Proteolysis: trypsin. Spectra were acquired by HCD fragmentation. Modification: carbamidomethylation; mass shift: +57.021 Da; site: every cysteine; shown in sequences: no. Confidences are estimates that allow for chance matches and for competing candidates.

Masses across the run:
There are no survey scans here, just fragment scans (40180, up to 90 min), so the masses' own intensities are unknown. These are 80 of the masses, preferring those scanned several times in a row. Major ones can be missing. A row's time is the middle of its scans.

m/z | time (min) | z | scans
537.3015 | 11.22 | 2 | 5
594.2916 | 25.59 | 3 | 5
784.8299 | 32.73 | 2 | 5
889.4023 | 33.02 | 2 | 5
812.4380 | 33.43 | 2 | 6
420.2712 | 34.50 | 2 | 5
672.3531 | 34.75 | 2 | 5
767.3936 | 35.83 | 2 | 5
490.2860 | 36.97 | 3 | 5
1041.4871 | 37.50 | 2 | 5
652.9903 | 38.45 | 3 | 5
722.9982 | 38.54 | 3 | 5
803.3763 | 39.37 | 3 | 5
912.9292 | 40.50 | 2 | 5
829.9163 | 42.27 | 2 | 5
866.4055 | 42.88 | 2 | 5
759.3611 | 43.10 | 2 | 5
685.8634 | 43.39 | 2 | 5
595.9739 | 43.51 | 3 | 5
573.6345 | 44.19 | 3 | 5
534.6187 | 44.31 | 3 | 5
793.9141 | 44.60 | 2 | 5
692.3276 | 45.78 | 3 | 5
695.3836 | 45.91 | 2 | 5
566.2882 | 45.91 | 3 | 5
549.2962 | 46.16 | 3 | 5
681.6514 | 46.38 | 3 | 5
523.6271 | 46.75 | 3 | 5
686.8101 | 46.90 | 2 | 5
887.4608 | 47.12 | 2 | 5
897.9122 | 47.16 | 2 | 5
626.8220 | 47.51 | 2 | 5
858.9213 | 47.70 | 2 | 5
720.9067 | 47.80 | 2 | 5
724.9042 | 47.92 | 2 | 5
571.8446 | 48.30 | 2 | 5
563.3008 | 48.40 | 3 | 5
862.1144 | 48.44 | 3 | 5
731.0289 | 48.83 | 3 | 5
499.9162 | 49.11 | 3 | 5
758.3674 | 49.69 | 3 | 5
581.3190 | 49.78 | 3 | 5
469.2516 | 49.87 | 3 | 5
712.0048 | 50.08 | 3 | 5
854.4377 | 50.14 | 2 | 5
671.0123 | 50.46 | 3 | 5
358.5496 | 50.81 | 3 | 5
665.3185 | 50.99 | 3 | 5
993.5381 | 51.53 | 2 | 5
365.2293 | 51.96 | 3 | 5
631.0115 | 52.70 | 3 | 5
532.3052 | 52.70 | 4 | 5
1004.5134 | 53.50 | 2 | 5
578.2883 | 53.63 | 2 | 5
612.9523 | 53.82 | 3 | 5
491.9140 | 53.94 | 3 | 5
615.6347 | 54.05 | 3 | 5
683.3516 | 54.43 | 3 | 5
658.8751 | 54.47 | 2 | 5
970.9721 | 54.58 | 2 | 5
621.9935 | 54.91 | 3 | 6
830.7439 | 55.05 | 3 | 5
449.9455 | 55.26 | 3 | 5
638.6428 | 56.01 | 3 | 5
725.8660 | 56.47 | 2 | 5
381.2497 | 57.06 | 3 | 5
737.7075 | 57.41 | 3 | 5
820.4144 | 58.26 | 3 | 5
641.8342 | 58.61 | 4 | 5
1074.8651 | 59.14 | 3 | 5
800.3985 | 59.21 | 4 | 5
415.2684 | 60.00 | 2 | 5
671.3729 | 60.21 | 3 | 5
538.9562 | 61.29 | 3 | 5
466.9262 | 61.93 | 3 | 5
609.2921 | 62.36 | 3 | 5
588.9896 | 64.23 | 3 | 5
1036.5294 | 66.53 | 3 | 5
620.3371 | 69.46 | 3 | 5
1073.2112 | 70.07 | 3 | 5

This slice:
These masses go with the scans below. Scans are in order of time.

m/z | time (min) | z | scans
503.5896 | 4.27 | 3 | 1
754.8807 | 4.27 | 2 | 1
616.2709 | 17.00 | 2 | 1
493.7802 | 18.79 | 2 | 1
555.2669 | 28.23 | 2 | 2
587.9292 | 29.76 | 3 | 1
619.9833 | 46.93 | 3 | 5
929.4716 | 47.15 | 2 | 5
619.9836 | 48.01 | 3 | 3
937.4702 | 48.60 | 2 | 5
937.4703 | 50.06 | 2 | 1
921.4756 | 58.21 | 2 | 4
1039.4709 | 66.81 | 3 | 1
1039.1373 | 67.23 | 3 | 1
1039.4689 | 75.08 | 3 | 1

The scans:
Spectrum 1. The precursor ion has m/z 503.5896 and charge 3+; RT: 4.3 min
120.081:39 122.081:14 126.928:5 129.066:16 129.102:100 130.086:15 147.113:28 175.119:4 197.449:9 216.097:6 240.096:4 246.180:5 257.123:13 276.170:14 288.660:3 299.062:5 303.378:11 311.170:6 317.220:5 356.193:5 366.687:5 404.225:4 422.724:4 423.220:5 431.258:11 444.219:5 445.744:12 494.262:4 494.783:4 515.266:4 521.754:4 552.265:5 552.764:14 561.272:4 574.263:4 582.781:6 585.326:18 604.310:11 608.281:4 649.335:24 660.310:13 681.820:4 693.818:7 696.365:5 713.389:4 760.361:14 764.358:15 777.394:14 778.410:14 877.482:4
Top hit: FKQAEQQM(+15.99)ANAVK [99%]
Fragment ions: imm F = 120.081, y1-18 = 129.102, y1-17 = 130.086, y1 = 147.113, y2 = 246.180, int. ANA = 257.123, b2 = 276.170, y3 = 317.220, int. ANAV = 356.193, b6(2+) = 366.687, b3 = 404.225, y4 = 431.258, b5 = 604.310, y11-18(2+) = 608.281, y6 = 649.335, b12(2+) = 681.820, y7-64 = 713.389, y7-17 = 760.361, y7 = 777.394

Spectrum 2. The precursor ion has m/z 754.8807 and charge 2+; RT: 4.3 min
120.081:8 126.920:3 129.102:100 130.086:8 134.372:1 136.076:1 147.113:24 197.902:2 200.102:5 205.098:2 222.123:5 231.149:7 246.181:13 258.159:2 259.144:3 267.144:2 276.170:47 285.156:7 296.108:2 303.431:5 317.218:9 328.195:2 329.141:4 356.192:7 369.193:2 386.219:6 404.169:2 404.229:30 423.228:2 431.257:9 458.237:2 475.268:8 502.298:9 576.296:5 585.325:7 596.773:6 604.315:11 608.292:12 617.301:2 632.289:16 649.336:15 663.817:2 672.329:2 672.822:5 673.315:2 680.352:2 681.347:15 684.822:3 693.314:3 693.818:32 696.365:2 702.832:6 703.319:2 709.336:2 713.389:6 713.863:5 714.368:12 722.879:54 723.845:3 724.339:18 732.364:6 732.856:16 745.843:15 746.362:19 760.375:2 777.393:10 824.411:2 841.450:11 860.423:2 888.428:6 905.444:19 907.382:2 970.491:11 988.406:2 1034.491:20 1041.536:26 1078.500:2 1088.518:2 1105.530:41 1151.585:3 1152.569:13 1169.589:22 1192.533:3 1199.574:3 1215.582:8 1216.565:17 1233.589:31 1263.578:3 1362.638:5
The same neutral mass as scan 1, at another charge and at about the same time. Recurring here: scan 1's b3, b5, y1, y2, y3, y4, y6 and y7.
Top hit: FKQAEQQM(+15.99)ANAVK [99%]
Fragment ions: imm F = 120.081, y1-18 = 129.102, y1-17 = 130.086, y1 = 147.113, int. QA = 200.102, y2 = 246.181, b2-18 = 258.159, b2-17 = 259.144, b2 = 276.170, int. NAV = 285.156, y3 = 317.218, int. KQA = 328.195, int. ANAV = 356.192, b3-18 = 386.219, b3 = 404.229, y4 = 431.257, b4-17 = 458.237, b4 = 475.268, y5 = 502.298, b10(2+) = 596.773, b5 = 604.315, y11-18(2+) = 608.292, y11(2+) = 617.301, b11(2+) = 632.289, y6 = 649.336, b12-18(2+) = 672.822, b12-17(2+) = 673.315, y12(2+) = 681.347, y7-64 = 713.389, precursor-64(2+) = 722.879, b6 = 732.364, precursor-17(2+) = 746.362, y7-17 = 760.375, y7 = 777.393, y8-64 = 841.450, b7 = 860.423, y8-17 = 888.428, y8 = 905.444, y9-64 = 970.491, y9 = 1034.491, y10-64 = 1041.536, b9 = 1078.500, y10-17 = 1088.518, y10 = 1105.530, y11-64 = 1169.589, b10 = 1192.533, b11-64 = 1199.574, y11-18 = 1215.582, y11-17 = 1216.565, y11 = 1233.589, b11 = 1263.578, b12 = 1362.638

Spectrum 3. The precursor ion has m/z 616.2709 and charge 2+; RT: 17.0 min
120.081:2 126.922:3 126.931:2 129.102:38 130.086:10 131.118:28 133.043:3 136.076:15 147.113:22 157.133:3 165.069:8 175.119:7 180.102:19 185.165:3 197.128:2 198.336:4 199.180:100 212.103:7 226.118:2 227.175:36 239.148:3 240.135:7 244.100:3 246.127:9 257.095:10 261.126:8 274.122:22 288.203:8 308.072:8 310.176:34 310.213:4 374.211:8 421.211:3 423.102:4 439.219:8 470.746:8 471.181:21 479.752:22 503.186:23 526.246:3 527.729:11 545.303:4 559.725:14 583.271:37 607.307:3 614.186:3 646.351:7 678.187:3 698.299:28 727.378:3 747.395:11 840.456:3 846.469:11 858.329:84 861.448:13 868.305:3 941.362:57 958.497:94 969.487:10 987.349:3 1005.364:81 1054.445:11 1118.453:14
Top hit: LLM(+15.99)CDGSEYK [99%]
Fragment ions: y1-18 = 129.102, y1-17 = 130.086, imm C(cam) = 133.043, imm Y = 136.076, y1 = 147.113, a2 = 199.180, b2 = 227.175, int. LM(+15.99) = 261.126, int. M(+15.99)C = 308.072, y2 = 310.176, b3-64 = 310.213, b3 = 374.211, y3-18 = 421.211, int. M(+15.99)CD = 423.102, y3 = 439.219, y8(2+) = 503.186, y4 = 526.246, y9-64(2+) = 527.729, y9(2+) = 559.725, y5 = 583.271, y6 = 698.299, y7 = 858.329, y8-64 = 941.362, y8-18 = 987.349, y8 = 1005.364, y9-64 = 1054.445, y9 = 1118.453

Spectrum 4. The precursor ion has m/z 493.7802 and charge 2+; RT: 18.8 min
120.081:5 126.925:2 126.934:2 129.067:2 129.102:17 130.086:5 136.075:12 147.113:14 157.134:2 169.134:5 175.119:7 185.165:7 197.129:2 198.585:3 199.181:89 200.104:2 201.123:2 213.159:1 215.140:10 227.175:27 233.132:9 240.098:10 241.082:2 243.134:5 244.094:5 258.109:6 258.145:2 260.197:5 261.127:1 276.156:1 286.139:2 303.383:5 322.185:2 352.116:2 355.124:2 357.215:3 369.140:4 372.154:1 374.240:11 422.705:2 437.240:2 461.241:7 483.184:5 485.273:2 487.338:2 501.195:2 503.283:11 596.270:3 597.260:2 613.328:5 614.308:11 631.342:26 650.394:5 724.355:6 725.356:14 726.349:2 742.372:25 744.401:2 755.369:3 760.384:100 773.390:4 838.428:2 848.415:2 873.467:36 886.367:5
Top hit: LLEQENLK [99%]
Fragment ions: y1-18 = 129.102, y1-17 = 130.086, y1 = 147.113, a2 = 199.181, int. LE-28 = 215.140, b2 = 227.175, int. EQ-18 = 240.098, int. LE = 243.134, int. EN = 244.094, int. EQ = 258.109, y2 = 260.197, y3-17 = 357.215, int. QEN = 372.154, y3 = 374.240, y7(2+) = 437.240, y4-18 = 485.273, int. EQEN = 501.195, y4 = 503.283, y5 = 631.342, y6-18 = 742.372, y6 = 760.384, y7 = 873.467

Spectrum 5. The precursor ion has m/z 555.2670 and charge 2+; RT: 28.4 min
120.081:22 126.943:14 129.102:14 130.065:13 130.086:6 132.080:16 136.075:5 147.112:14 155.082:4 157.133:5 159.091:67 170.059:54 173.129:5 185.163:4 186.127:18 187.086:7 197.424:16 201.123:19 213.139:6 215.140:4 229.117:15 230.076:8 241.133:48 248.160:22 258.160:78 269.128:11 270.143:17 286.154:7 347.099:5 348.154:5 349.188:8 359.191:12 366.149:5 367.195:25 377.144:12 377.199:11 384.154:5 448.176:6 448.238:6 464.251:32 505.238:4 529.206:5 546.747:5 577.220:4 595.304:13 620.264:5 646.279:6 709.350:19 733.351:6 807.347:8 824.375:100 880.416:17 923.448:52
Top hit: WVDNFAETK [99%]
Fragment ions: imm F = 120.081, y1-18 = 129.102, y1-17 = 130.086, y1 = 147.112, imm W = 159.091, int. DN = 230.076, y2 = 248.160, a2 = 258.160, b2 = 286.154, int. FAE = 348.154, y3-18 = 359.191, int. DNF = 377.144, y3 = 377.199, y4 = 448.238, precursor-17(2+) = 546.747, y5 = 595.304, y6 = 709.350, y7-17 = 807.347, y7 = 824.375, y8 = 923.448

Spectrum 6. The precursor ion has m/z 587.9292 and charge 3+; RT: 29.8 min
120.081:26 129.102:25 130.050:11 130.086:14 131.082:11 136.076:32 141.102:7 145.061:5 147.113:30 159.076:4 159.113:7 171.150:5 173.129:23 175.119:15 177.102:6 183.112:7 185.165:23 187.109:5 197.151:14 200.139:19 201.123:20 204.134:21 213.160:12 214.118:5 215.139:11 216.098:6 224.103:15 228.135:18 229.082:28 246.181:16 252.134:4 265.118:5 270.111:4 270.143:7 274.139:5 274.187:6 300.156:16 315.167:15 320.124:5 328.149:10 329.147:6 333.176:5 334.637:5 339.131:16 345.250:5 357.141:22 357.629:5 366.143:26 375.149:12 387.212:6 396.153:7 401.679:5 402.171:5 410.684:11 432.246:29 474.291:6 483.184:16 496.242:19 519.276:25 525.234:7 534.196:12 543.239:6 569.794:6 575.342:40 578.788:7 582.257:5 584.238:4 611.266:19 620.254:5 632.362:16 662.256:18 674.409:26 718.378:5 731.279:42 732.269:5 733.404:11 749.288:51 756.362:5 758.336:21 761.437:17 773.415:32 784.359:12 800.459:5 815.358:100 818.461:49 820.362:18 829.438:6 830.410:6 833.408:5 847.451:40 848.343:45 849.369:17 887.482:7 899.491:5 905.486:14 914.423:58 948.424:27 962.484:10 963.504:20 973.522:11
Top hit: DRM(+15.99)DQSVVGFDYEGK [99%]
Fragment ions: imm F = 120.081, y1-18 = 129.102, y1-17 = 130.086, imm Y = 136.076, y1 = 147.113, y2-17 = 187.109, y2 = 204.134, y3-18 = 315.167, int. GFD = 320.124, y3 = 333.176, b6-18(2+) = 366.143, b6(2+) = 375.149, int. GFDY = 483.184, y4 = 496.242, b4 = 534.196, precursor-17(3+) = 582.257, y5 = 611.266, b5 = 662.256, b6-18 = 731.279, b6-17 = 732.269, b6 = 749.288, y6 = 758.336, b7-64 = 784.359, y7 = 815.358, y8 = 914.423

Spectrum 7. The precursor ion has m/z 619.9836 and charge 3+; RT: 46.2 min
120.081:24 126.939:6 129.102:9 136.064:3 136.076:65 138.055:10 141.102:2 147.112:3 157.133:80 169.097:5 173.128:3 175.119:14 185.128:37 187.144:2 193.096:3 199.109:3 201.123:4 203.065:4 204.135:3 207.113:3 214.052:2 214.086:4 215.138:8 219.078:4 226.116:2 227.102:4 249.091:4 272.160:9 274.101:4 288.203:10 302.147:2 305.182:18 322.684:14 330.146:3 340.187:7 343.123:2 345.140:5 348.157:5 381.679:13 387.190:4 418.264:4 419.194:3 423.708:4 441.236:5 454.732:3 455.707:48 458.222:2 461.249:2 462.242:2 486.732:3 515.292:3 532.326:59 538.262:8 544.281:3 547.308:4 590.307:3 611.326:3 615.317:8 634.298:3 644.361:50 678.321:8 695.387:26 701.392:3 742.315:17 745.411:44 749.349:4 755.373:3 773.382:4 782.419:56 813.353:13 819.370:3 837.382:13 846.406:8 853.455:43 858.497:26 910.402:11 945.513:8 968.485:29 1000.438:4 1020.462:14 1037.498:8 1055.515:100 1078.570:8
Top hit: ISM(+15.99)LATM(+15.99)GYITPEITGK [99%]
Fragment ions: y1-18 = 129.102, imm Y = 136.076, y1 = 147.112, a2 = 173.128, b2 = 201.123, y2 = 204.135, int. ITG = 272.160, y3 = 305.182, y6(2+) = 322.684, b3-18 = 330.146, int. PEI = 340.187, b3 = 348.157, y4 = 418.264, int. SM(+15.99)LA = 419.194, int. ITPE = 441.236, b4 = 461.249, y5 = 547.308, b6-18 = 615.317, y6 = 644.361, y7 = 745.411, b8-64 = 773.382, b8-18 = 819.370, b8 = 837.382, y8 = 858.497, b9 = 1000.438, y10 = 1078.570

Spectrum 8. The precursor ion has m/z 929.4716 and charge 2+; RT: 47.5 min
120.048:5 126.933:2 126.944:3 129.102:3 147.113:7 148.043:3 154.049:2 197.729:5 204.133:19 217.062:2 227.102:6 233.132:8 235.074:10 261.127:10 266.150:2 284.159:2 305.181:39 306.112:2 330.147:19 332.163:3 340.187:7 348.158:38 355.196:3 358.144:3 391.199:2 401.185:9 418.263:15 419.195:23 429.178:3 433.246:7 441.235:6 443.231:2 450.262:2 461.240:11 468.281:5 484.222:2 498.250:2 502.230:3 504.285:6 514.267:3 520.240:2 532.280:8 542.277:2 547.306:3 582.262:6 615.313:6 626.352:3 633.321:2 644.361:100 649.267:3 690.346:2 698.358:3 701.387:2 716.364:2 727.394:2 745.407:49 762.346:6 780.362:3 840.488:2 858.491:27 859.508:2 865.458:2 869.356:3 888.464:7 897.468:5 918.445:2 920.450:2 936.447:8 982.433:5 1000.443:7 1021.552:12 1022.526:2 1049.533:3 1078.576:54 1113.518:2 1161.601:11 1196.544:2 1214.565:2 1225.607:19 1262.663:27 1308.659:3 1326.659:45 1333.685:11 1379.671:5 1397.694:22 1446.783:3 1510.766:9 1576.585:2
Same neutral mass as scan 7, at another charge. Shared peaks include that scan's y2, y3, y4, y5, y6, y7, y8 and y10.
Top hit: ISM(+15.99)LATM(+15.99)GYITPEITGK [99%]
Fragment ions: y1-18 = 129.102, y1 = 147.113, y2 = 204.133, int. SM(+15.99)-18 = 217.062, int. PE = 227.102, int. M(+15.99)L-28 = 233.132, int. SM(+15.99) = 235.074, int. M(+15.99)L = 261.127, b3-64 = 284.159, y3 = 305.181, int. TM(+15.99)G = 306.112, b3-18 = 330.147, int. M(+15.99)LA = 332.163, int. PEI = 340.187, b3 = 348.158, y4 = 418.263, int. SM(+15.99)LA = 419.195, a4 = 433.246, int. ITPE = 441.235, b4-18 = 443.231, b4 = 461.240, b5-64 = 468.281, a5 = 504.285, b5-18 = 514.267, b5 = 532.280, y5 = 547.306, b6-18 = 615.313, y6-18 = 626.352, b6 = 633.321, y6 = 644.361, y13-18(2+) = 690.346, b7-64 = 716.364, y7-18 = 727.394, y7 = 745.407, b7-18 = 762.346, b7 = 780.362, y8-18 = 840.488, y8 = 858.491, precursor-64(2+) = 897.468, b9-64 = 936.447, b9-18 = 982.433, b9 = 1000.443, y9 = 1021.552, b10-64 = 1049.533, y10 = 1078.576, b10 = 1113.518, b11 = 1214.565, y11 = 1225.607, y12-64 = 1262.663, y12-18 = 1308.659, y12 = 1326.659, y13-18 = 1379.671, y13 = 1397.694, y14-64 = 1446.783, y14 = 1510.766

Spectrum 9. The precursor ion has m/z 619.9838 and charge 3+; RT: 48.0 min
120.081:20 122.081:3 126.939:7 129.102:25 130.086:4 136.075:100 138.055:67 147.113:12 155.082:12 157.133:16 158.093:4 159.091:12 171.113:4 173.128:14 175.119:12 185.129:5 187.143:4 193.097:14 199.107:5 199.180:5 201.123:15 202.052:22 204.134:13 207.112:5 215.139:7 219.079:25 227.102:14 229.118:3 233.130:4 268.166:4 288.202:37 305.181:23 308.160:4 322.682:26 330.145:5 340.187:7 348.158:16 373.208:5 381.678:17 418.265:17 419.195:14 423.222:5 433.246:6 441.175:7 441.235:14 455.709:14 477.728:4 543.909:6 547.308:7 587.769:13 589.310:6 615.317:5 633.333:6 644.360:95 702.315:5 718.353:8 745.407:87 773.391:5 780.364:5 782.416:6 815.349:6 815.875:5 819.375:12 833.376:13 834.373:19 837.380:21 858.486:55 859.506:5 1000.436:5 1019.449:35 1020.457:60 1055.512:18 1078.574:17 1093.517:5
Same precursor as scan 7, but 2 min later. Shared peaks include scan 7's y3, y4, y5, y6, y6(2+), y7, y8 and y10.
Top hit: ISM(+15.99)LATM(+15.99)GYITPEITGK [99%]
Fragment ions: y1-18 = 129.102, y1-17 = 130.086, imm Y = 136.075, y1 = 147.113, int. LA-28 = 157.133, int. TP-28 = 171.113, a2 = 173.128, int. LA = 185.129, int. IT-28 = 187.143, int. TP = 199.107, b2 = 201.123, y2 = 204.134, int. IT = 215.139, int. PE = 227.102, y3 = 305.181, y6(2+) = 322.682, b3-18 = 330.145, int. PEI = 340.187, b3 = 348.158, y7(2+) = 373.208, y4 = 418.265, int. SM(+15.99)LA = 419.195, int. ITPE = 441.235, y5 = 547.308, b6-18 = 615.317, y6 = 644.360, y7 = 745.407, b7 = 780.364, b8-18 = 819.375, b8 = 837.380, y8 = 858.486, b9 = 1000.436, y10 = 1078.574

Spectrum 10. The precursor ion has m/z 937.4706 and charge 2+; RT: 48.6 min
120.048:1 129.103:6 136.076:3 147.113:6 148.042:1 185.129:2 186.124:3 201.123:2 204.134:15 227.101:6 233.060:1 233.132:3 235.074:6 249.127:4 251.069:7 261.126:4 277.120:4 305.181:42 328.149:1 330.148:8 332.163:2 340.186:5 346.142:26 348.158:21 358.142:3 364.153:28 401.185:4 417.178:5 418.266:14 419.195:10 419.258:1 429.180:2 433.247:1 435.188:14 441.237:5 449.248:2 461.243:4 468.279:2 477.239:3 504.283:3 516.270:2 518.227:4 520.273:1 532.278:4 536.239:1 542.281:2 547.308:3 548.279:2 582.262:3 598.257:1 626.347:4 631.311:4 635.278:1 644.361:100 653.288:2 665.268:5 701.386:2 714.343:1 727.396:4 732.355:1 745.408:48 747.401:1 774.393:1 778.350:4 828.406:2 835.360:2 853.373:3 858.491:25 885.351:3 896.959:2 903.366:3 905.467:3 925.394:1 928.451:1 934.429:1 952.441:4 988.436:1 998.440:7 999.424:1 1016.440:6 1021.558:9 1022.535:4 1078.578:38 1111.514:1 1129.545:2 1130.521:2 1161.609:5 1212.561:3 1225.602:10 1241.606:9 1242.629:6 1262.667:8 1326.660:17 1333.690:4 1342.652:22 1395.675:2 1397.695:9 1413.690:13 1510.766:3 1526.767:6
Compared with scan 9, this peptide measures about 16.00 Da heavier. Shared peaks include scan 9's y2, y3, y4, y5, y6, y7, y8 and y10. Shifted by that mass: scan 9's b3 to 364.153, b8 to 853.373, b9 to 1016.440.
Top hit: ISM(+31.99)LATM(+15.99)GYITPEITGK [90%]
Fragment ions: y1-18 = 129.103, imm Y = 136.076, y1 = 147.113, int. LA = 185.129, y2-18 = 186.124, b2 = 201.123, y2 = 204.134, int. PE = 227.101, int. SM(+31.99)-18 = 233.060, int. M(+31.99)L-28 = 249.127, int. SM(+31.99) = 251.069, int. M(+31.99)L = 277.120, y3 = 305.181, int. TPE = 328.149, int. PEI = 340.186, b3-18 = 346.142, int. M(+31.99)LA = 348.158, b3 = 364.153, y4 = 418.266, int. SM(+31.99)LA = 435.188, int. ITPE = 441.237, b4 = 477.239, y5 = 547.308, b5 = 548.279, y6-18 = 626.347, b6-18 = 631.311, y6 = 644.361, y7-18 = 727.396, b7-64 = 732.355, y7 = 745.408, b7-18 = 778.350, y15-18(2+) = 828.406, b8-18 = 835.360, b8 = 853.373, y8 = 858.491, precursor-64(2+) = 905.467, b9-64 = 952.441, b9-18 = 998.440, b9 = 1016.440, y9 = 1021.558, y10 = 1078.578, b10-18 = 1111.514, y11-64 = 1161.609, b11-18 = 1212.561, y11 = 1225.602, y12-64 = 1262.667, y12 = 1326.660, y13-64 = 1333.690, y13 = 1397.695, y14 = 1510.766

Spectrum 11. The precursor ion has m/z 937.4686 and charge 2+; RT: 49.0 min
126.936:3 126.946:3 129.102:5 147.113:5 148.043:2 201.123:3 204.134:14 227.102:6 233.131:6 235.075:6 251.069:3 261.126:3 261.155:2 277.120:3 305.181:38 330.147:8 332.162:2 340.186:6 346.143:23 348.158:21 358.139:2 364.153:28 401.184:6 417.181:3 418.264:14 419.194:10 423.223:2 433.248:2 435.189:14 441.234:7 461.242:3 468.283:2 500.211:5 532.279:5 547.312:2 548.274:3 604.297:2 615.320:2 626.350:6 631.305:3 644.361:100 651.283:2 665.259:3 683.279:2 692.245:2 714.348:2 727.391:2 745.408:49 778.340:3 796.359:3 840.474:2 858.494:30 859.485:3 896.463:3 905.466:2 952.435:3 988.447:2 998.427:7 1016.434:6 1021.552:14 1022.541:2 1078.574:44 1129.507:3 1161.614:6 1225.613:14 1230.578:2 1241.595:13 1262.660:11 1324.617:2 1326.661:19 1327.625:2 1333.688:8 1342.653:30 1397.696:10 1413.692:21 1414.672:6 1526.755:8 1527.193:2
Same precursor as scan 10 and at about the same time. A modification may sit on another residue here, which would move the fragments between the two sites. The peaks in common include that scan's y3, y4, y5, y6, y7, y8, y9 and y10.
Top hit: ISM(+15.99)LATM(+31.99)GYITPEITGK [90%]
Fragment ions: y1-18 = 129.102, y1 = 147.113, b2 = 201.123, y2 = 204.134, int. PE = 227.102, int. M(+15.99)L-28 = 233.131, int. SM(+15.99) = 235.075, int. M(+15.99)L = 261.126, y3 = 305.181, b3-18 = 330.147, int. M(+15.99)LA = 332.162, int. PEI = 340.186, b3 = 348.158, y4 = 418.264, int. SM(+15.99)LA = 419.194, a4 = 433.248, int. ITPE = 441.234, b4 = 461.242, b5-64 = 468.283, b5 = 532.279, y5 = 547.312, b6-18 = 615.320, y6-18 = 626.350, y6 = 644.361, y7-18 = 727.391, y7 = 745.408, b7-18 = 778.340, b7 = 796.359, y8-18 = 840.474, y8 = 858.494, precursor-64(2+) = 905.466, a9 = 988.447, b9-18 = 998.427, b9 = 1016.434, y9 = 1021.552, y10 = 1078.574, b11 = 1230.578, y11 = 1241.595, b12 = 1327.625, y12 = 1342.653, y13 = 1413.692

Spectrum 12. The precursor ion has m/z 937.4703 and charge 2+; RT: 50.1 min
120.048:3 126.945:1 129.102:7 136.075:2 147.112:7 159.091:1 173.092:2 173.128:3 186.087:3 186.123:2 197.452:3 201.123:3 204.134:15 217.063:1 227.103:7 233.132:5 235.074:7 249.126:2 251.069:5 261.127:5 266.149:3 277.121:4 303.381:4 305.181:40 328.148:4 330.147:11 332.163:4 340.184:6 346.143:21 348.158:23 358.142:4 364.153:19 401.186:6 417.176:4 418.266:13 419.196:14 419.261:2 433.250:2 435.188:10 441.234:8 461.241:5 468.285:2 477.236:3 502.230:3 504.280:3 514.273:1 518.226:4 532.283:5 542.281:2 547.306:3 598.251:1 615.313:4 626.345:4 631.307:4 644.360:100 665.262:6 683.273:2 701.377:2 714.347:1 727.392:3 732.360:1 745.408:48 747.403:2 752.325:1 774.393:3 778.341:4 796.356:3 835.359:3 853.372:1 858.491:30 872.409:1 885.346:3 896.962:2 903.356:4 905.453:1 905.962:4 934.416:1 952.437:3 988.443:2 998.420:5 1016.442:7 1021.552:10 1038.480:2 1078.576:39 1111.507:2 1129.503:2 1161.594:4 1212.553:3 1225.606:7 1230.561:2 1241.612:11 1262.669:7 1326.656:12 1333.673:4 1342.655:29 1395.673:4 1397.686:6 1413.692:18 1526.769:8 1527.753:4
The same precursor as scan 10. A modification may sit on another residue here, which would move the fragments between the two sites. The peaks in common include that scan's y3, y4, y5, y6, y7, y8, y9 and y10.
Top hit: ISM(+15.99)LATM(+31.99)GYITPEITGK [90%]
Fragment ions: y1-18 = 129.102, imm Y = 136.075, y1 = 147.112, int. AT = 173.092, a2 = 173.128, y2-18 = 186.123, b2 = 201.123, y2 = 204.134, int. SM(+15.99)-18 = 217.063, int. PE = 227.103, int. M(+15.99)L-28 = 233.132, int. SM(+15.99) = 235.074, int. M(+15.99)L = 261.127, y3 = 305.181, int. TPE = 328.148, b3-18 = 330.147, int. M(+15.99)LA = 332.163, int. PEI = 340.184, b3 = 348.158, y4 = 418.266, int. SM(+15.99)LA = 419.196, a4 = 433.250, int. ITPE = 441.234, b4 = 461.241, a5 = 504.280, b5-18 = 514.273, b5 = 532.283, y5 = 547.306, b6-18 = 615.313, y6-18 = 626.345, y6 = 644.360, y7-18 = 727.392, b7-64 = 732.360, y7 = 745.408, b7-18 = 778.341, b7 = 796.356, b8-18 = 835.359, b8 = 853.372, y8 = 858.491, y16-17(2+) = 872.409, b9-64 = 952.437, a9 = 988.443, b9-18 = 998.420, b9 = 1016.442, y9 = 1021.552, y10 = 1078.576, b10-18 = 1111.507, b11-18 = 1212.553, b11 = 1230.561, y11 = 1241.612, y12 = 1342.655, y13-18 = 1395.673, y13 = 1413.692, y14 = 1526.769

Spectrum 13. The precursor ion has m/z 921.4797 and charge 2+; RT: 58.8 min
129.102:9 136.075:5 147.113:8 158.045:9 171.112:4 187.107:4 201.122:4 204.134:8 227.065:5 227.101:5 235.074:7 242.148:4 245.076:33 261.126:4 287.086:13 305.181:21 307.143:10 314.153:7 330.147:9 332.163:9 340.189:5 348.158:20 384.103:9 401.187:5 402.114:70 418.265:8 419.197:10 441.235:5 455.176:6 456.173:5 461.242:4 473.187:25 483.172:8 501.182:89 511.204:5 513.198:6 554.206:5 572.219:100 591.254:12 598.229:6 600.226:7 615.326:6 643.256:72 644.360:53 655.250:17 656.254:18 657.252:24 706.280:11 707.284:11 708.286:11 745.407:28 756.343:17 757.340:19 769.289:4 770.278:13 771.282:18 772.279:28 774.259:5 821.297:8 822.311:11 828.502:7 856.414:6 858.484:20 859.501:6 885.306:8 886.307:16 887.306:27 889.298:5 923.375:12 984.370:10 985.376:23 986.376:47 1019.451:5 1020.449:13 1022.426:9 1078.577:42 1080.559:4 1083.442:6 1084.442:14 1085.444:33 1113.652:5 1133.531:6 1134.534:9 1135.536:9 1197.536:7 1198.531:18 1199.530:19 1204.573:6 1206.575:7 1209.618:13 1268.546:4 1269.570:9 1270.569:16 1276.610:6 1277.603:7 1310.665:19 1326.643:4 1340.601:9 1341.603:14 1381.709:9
Relative to scan 8, the neutral mass is about 15.98 Da lighter. Recurring here: that scan's y1, y2, y3, y4, y6, y7, y8 and y10. Shifted by that mass: that scan's y11 to 1209.618, y12 to 1310.665, y13 to 1381.709.
Top hit: ISM(+15.99)LATMGYITPEITGK [90%]
Fragment ions: y1-18 = 129.102, imm Y = 136.075, y1 = 147.113, y2-17 = 187.107, b2 = 201.122, y2 = 204.134, y3 = 305.181, b3-18 = 330.147, int. M(+15.99)LA = 332.163, int. PEI = 340.189, b3 = 348.158, y4 = 418.265, int. SM(+15.99)LA = 419.197, int. ITPE = 441.235, b4 = 461.242, y6 = 644.360, y7 = 745.407, y16-17(2+) = 856.414, y8 = 858.484, y10 = 1078.577, y11 = 1209.618, y12 = 1310.665, y13 = 1381.709

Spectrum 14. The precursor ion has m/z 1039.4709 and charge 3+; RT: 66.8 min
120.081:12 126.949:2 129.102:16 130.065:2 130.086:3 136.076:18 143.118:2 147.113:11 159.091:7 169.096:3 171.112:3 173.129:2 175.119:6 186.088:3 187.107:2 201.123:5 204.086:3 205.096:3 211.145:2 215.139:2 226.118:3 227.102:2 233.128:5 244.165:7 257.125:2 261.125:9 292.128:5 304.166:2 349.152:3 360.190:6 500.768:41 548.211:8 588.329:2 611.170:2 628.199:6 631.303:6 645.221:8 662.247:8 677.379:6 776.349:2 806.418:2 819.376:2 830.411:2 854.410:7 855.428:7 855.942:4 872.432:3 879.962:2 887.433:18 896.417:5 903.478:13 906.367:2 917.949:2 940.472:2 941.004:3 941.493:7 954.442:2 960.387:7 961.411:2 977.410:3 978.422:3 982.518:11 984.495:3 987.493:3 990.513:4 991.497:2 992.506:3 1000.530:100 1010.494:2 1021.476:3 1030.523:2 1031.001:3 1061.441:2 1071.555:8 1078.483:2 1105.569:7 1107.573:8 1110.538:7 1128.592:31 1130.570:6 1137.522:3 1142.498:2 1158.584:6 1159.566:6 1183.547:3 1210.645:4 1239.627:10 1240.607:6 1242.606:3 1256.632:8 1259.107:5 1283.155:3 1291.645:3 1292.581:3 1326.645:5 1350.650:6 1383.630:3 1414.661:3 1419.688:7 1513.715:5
Top hit: NGDNFNPFATVDWM(+15.99)AYQGAPPEGTTGTIK as its M+1 isotope [75%] or NGDNFNPFATVDW(+15.99)MAYQGAPPEGTTGTIK as its M+1 isotope [10%]
These differ only in where the modification sits.
Fragment ions for the first candidate: imm F = 120.081, y1-18 = 129.102, y1-17 = 130.086, imm Y = 136.076, y1 = 147.113, imm W = 159.091, int. AP = 169.096, int. QG = 186.088, y4-17(2+) = 201.123, int. TI = 215.139, int. GAP = 226.118, int. PE = 227.102, int. QGA = 257.125, int. YQ = 292.128, y10(2+) = 500.768, b5 = 548.211, int. PFATVD = 631.303, b6-17 = 645.221, b6 = 662.247, y7 = 677.379, y8 = 806.418, y9 = 903.478, b8 = 906.367, b9-17 = 960.387, b9 = 977.410, b9 13C = 978.422, y10-18 = 982.518, y10 = 1000.530, y19-18(2+) = 1010.494, b10-17 = 1061.441, y11 = 1071.555, y12 = 1128.592, y13-17 = 1239.627, y13 = 1256.632, y14 = 1419.688

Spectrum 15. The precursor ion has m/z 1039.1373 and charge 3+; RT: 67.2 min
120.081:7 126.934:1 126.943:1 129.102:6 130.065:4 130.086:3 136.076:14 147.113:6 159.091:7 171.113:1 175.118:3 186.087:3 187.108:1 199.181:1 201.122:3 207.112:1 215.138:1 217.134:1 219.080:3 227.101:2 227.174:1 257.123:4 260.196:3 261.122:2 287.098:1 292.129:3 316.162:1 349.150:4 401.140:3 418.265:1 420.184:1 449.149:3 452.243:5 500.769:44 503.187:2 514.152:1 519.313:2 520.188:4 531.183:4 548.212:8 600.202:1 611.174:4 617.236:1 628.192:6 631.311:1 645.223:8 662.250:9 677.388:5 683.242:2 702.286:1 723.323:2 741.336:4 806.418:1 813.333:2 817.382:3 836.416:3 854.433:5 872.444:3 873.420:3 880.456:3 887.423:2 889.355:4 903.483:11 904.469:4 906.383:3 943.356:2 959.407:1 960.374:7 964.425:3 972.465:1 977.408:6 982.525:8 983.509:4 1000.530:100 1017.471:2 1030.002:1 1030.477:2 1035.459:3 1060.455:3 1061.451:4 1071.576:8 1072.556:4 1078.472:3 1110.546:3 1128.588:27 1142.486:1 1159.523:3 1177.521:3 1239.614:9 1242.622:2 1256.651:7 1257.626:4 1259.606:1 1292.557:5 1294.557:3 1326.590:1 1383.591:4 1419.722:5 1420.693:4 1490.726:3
Top hit: NGDNFNPFATVDWM(+15.99)AYQGAPPEGTTGTIK [99%]
Fragment ions: imm F = 120.081, y1-18 = 129.102, y1-17 = 130.086, imm Y = 136.076, y1 = 147.113, imm W = 159.091, int. QG = 186.087, y4-17(2+) = 201.122, int. TI = 215.138, int. M(+15.99)A = 219.080, int. PE = 227.101, int. QGA = 257.123, y2 = 260.196, b3 = 287.098, int. YQ = 292.129, int. YQG = 349.150, b4 = 401.140, y4 = 418.265, int. DWM(+15.99) = 449.149, y9(2+) = 452.243, y10(2+) = 500.769, y5 = 519.313, int. DWM(+15.99)A = 520.188, b5-17 = 531.183, b5 = 548.212, int. PFATVD = 631.311, b6-17 = 645.223, b6 = 662.250, y7 = 677.388, y8 = 806.418, b8-17 = 889.355, y9 = 903.483, b8 = 906.383, b9-18 = 959.407, b9-17 = 960.374, b9 = 977.408, y10-18 = 982.525, y10-17 = 983.509, y10 = 1000.530, b10-18 = 1060.455, b10-17 = 1061.451, y11 = 1071.576, b10 = 1078.472, y12 = 1128.588, b11-18 = 1159.523, b11 = 1177.521, y13-17 = 1239.614, y13 = 1256.651, b12 = 1292.557, y14 = 1419.722, y15 = 1490.726

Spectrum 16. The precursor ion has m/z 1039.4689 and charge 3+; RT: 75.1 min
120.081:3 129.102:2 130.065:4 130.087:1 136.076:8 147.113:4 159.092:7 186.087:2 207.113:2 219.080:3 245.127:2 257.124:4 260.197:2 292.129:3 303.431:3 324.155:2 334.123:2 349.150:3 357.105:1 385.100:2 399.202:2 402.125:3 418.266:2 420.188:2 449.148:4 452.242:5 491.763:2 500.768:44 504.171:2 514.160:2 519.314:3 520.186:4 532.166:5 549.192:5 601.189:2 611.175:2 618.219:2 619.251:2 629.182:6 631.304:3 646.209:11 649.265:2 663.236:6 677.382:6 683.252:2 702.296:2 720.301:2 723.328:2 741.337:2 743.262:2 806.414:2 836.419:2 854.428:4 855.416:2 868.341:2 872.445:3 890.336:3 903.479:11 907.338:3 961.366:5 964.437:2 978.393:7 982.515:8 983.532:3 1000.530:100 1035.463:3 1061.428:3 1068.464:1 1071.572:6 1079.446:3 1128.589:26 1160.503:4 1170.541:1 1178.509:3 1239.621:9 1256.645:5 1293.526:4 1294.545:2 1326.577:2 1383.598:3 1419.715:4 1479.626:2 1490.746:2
Compared with scan 15, this peptide measures about 0.99 Da heavier. Recurring here: that scan's y9(2+), y10, y10(2+), y11, y12, y13, y14 and y15. Shifted by that mass: scan 15's b4 to 402.125, b6 to 663.236, b9 to 978.393, b10 to 1079.446, b11 to 1178.509.
Top hit: N(+0.98)GDNFNPFATVDWM(+15.99)AYQGAPPEGTTGTIK [65%] or NGDN(+0.98)FNPFATVDWM(+15.99)AYQGAPPEGTTGTIK [20%]
These differ only in where the modification sits.
Fragment ions for the first candidate: imm F = 120.081, y1-18 = 129.102, y1-17 = 130.087, imm Y = 136.076, y1 = 147.113, imm W = 159.092, int. QG = 186.087, int. M(+15.99)A = 219.080, int. PF = 245.127, int. QGA = 257.124, y2 = 260.197, int. YQ = 292.129, int. PPE = 324.155, int. WM(+15.99) = 334.123, int. YQG = 349.150, b4-17 = 385.100, b4 = 402.125, y4 = 418.266, int. AYQG = 420.188, int. DWM(+15.99) = 449.148, y9(2+) = 452.242, y10-18(2+) = 491.763, y10(2+) = 500.768, y5 = 519.314, int. DWM(+15.99)A = 520.186, b5-17 = 532.166, b5 = 549.192, int. PFATVD = 631.304, b6-17 = 646.209, b6 = 663.236, y7 = 677.382, b7-17 = 743.262, b8-17 = 890.336, y9 = 903.479, b9-17 = 961.366, b9 = 978.393, y10-18 = 982.515, y10 = 1000.530, b10-18 = 1061.428, y11 = 1071.572, b10 = 1079.446, y12 = 1128.589, b11-18 = 1160.503, y22-17(2+) = 1170.541, b11 = 1178.509, y13-17 = 1239.621, y13 = 1256.645, b12 = 1293.526, y14 = 1419.715, b13 = 1479.626, y15 = 1490.746

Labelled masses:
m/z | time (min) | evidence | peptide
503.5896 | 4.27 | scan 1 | FKQAEQQM(+15.99)ANAVK
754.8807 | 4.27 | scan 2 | FKQAEQQM(+15.99)ANAVK
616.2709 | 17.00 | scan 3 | LLM(+15.99)CDGSEYK
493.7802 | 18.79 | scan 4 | LLEQENLK
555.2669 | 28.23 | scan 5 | WVDNFAETK
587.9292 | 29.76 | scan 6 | DRM(+15.99)DQSVVGFDYEGK
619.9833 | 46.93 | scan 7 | ISM(+15.99)LATM(+15.99)GYITPEITGK
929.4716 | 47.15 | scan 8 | ISM(+15.99)LATM(+15.99)GYITPEITGK
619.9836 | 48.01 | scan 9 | ISM(+15.99)LATM(+15.99)GYITPEITGK
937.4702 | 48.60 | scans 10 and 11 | ISM(+15.99)LATM(+31.99)GYITPEITGK
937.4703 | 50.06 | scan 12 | ISM(+15.99)LATM(+31.99)GYITPEITGK
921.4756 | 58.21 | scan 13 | ISM(+15.99)LATMGYITPEITGK
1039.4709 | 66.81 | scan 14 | NGDNFNPFATVDWM(+15.99)AYQGAPPEGTTGTIK as its M+1 isotope (site uncertain)
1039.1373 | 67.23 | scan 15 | NGDNFNPFATVDWM(+15.99)AYQGAPPEGTTGTIK
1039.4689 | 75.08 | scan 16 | N(+0.98)GDNFNPFATVDWM(+15.99)AYQGAPPEGTTGTIK (site uncertain)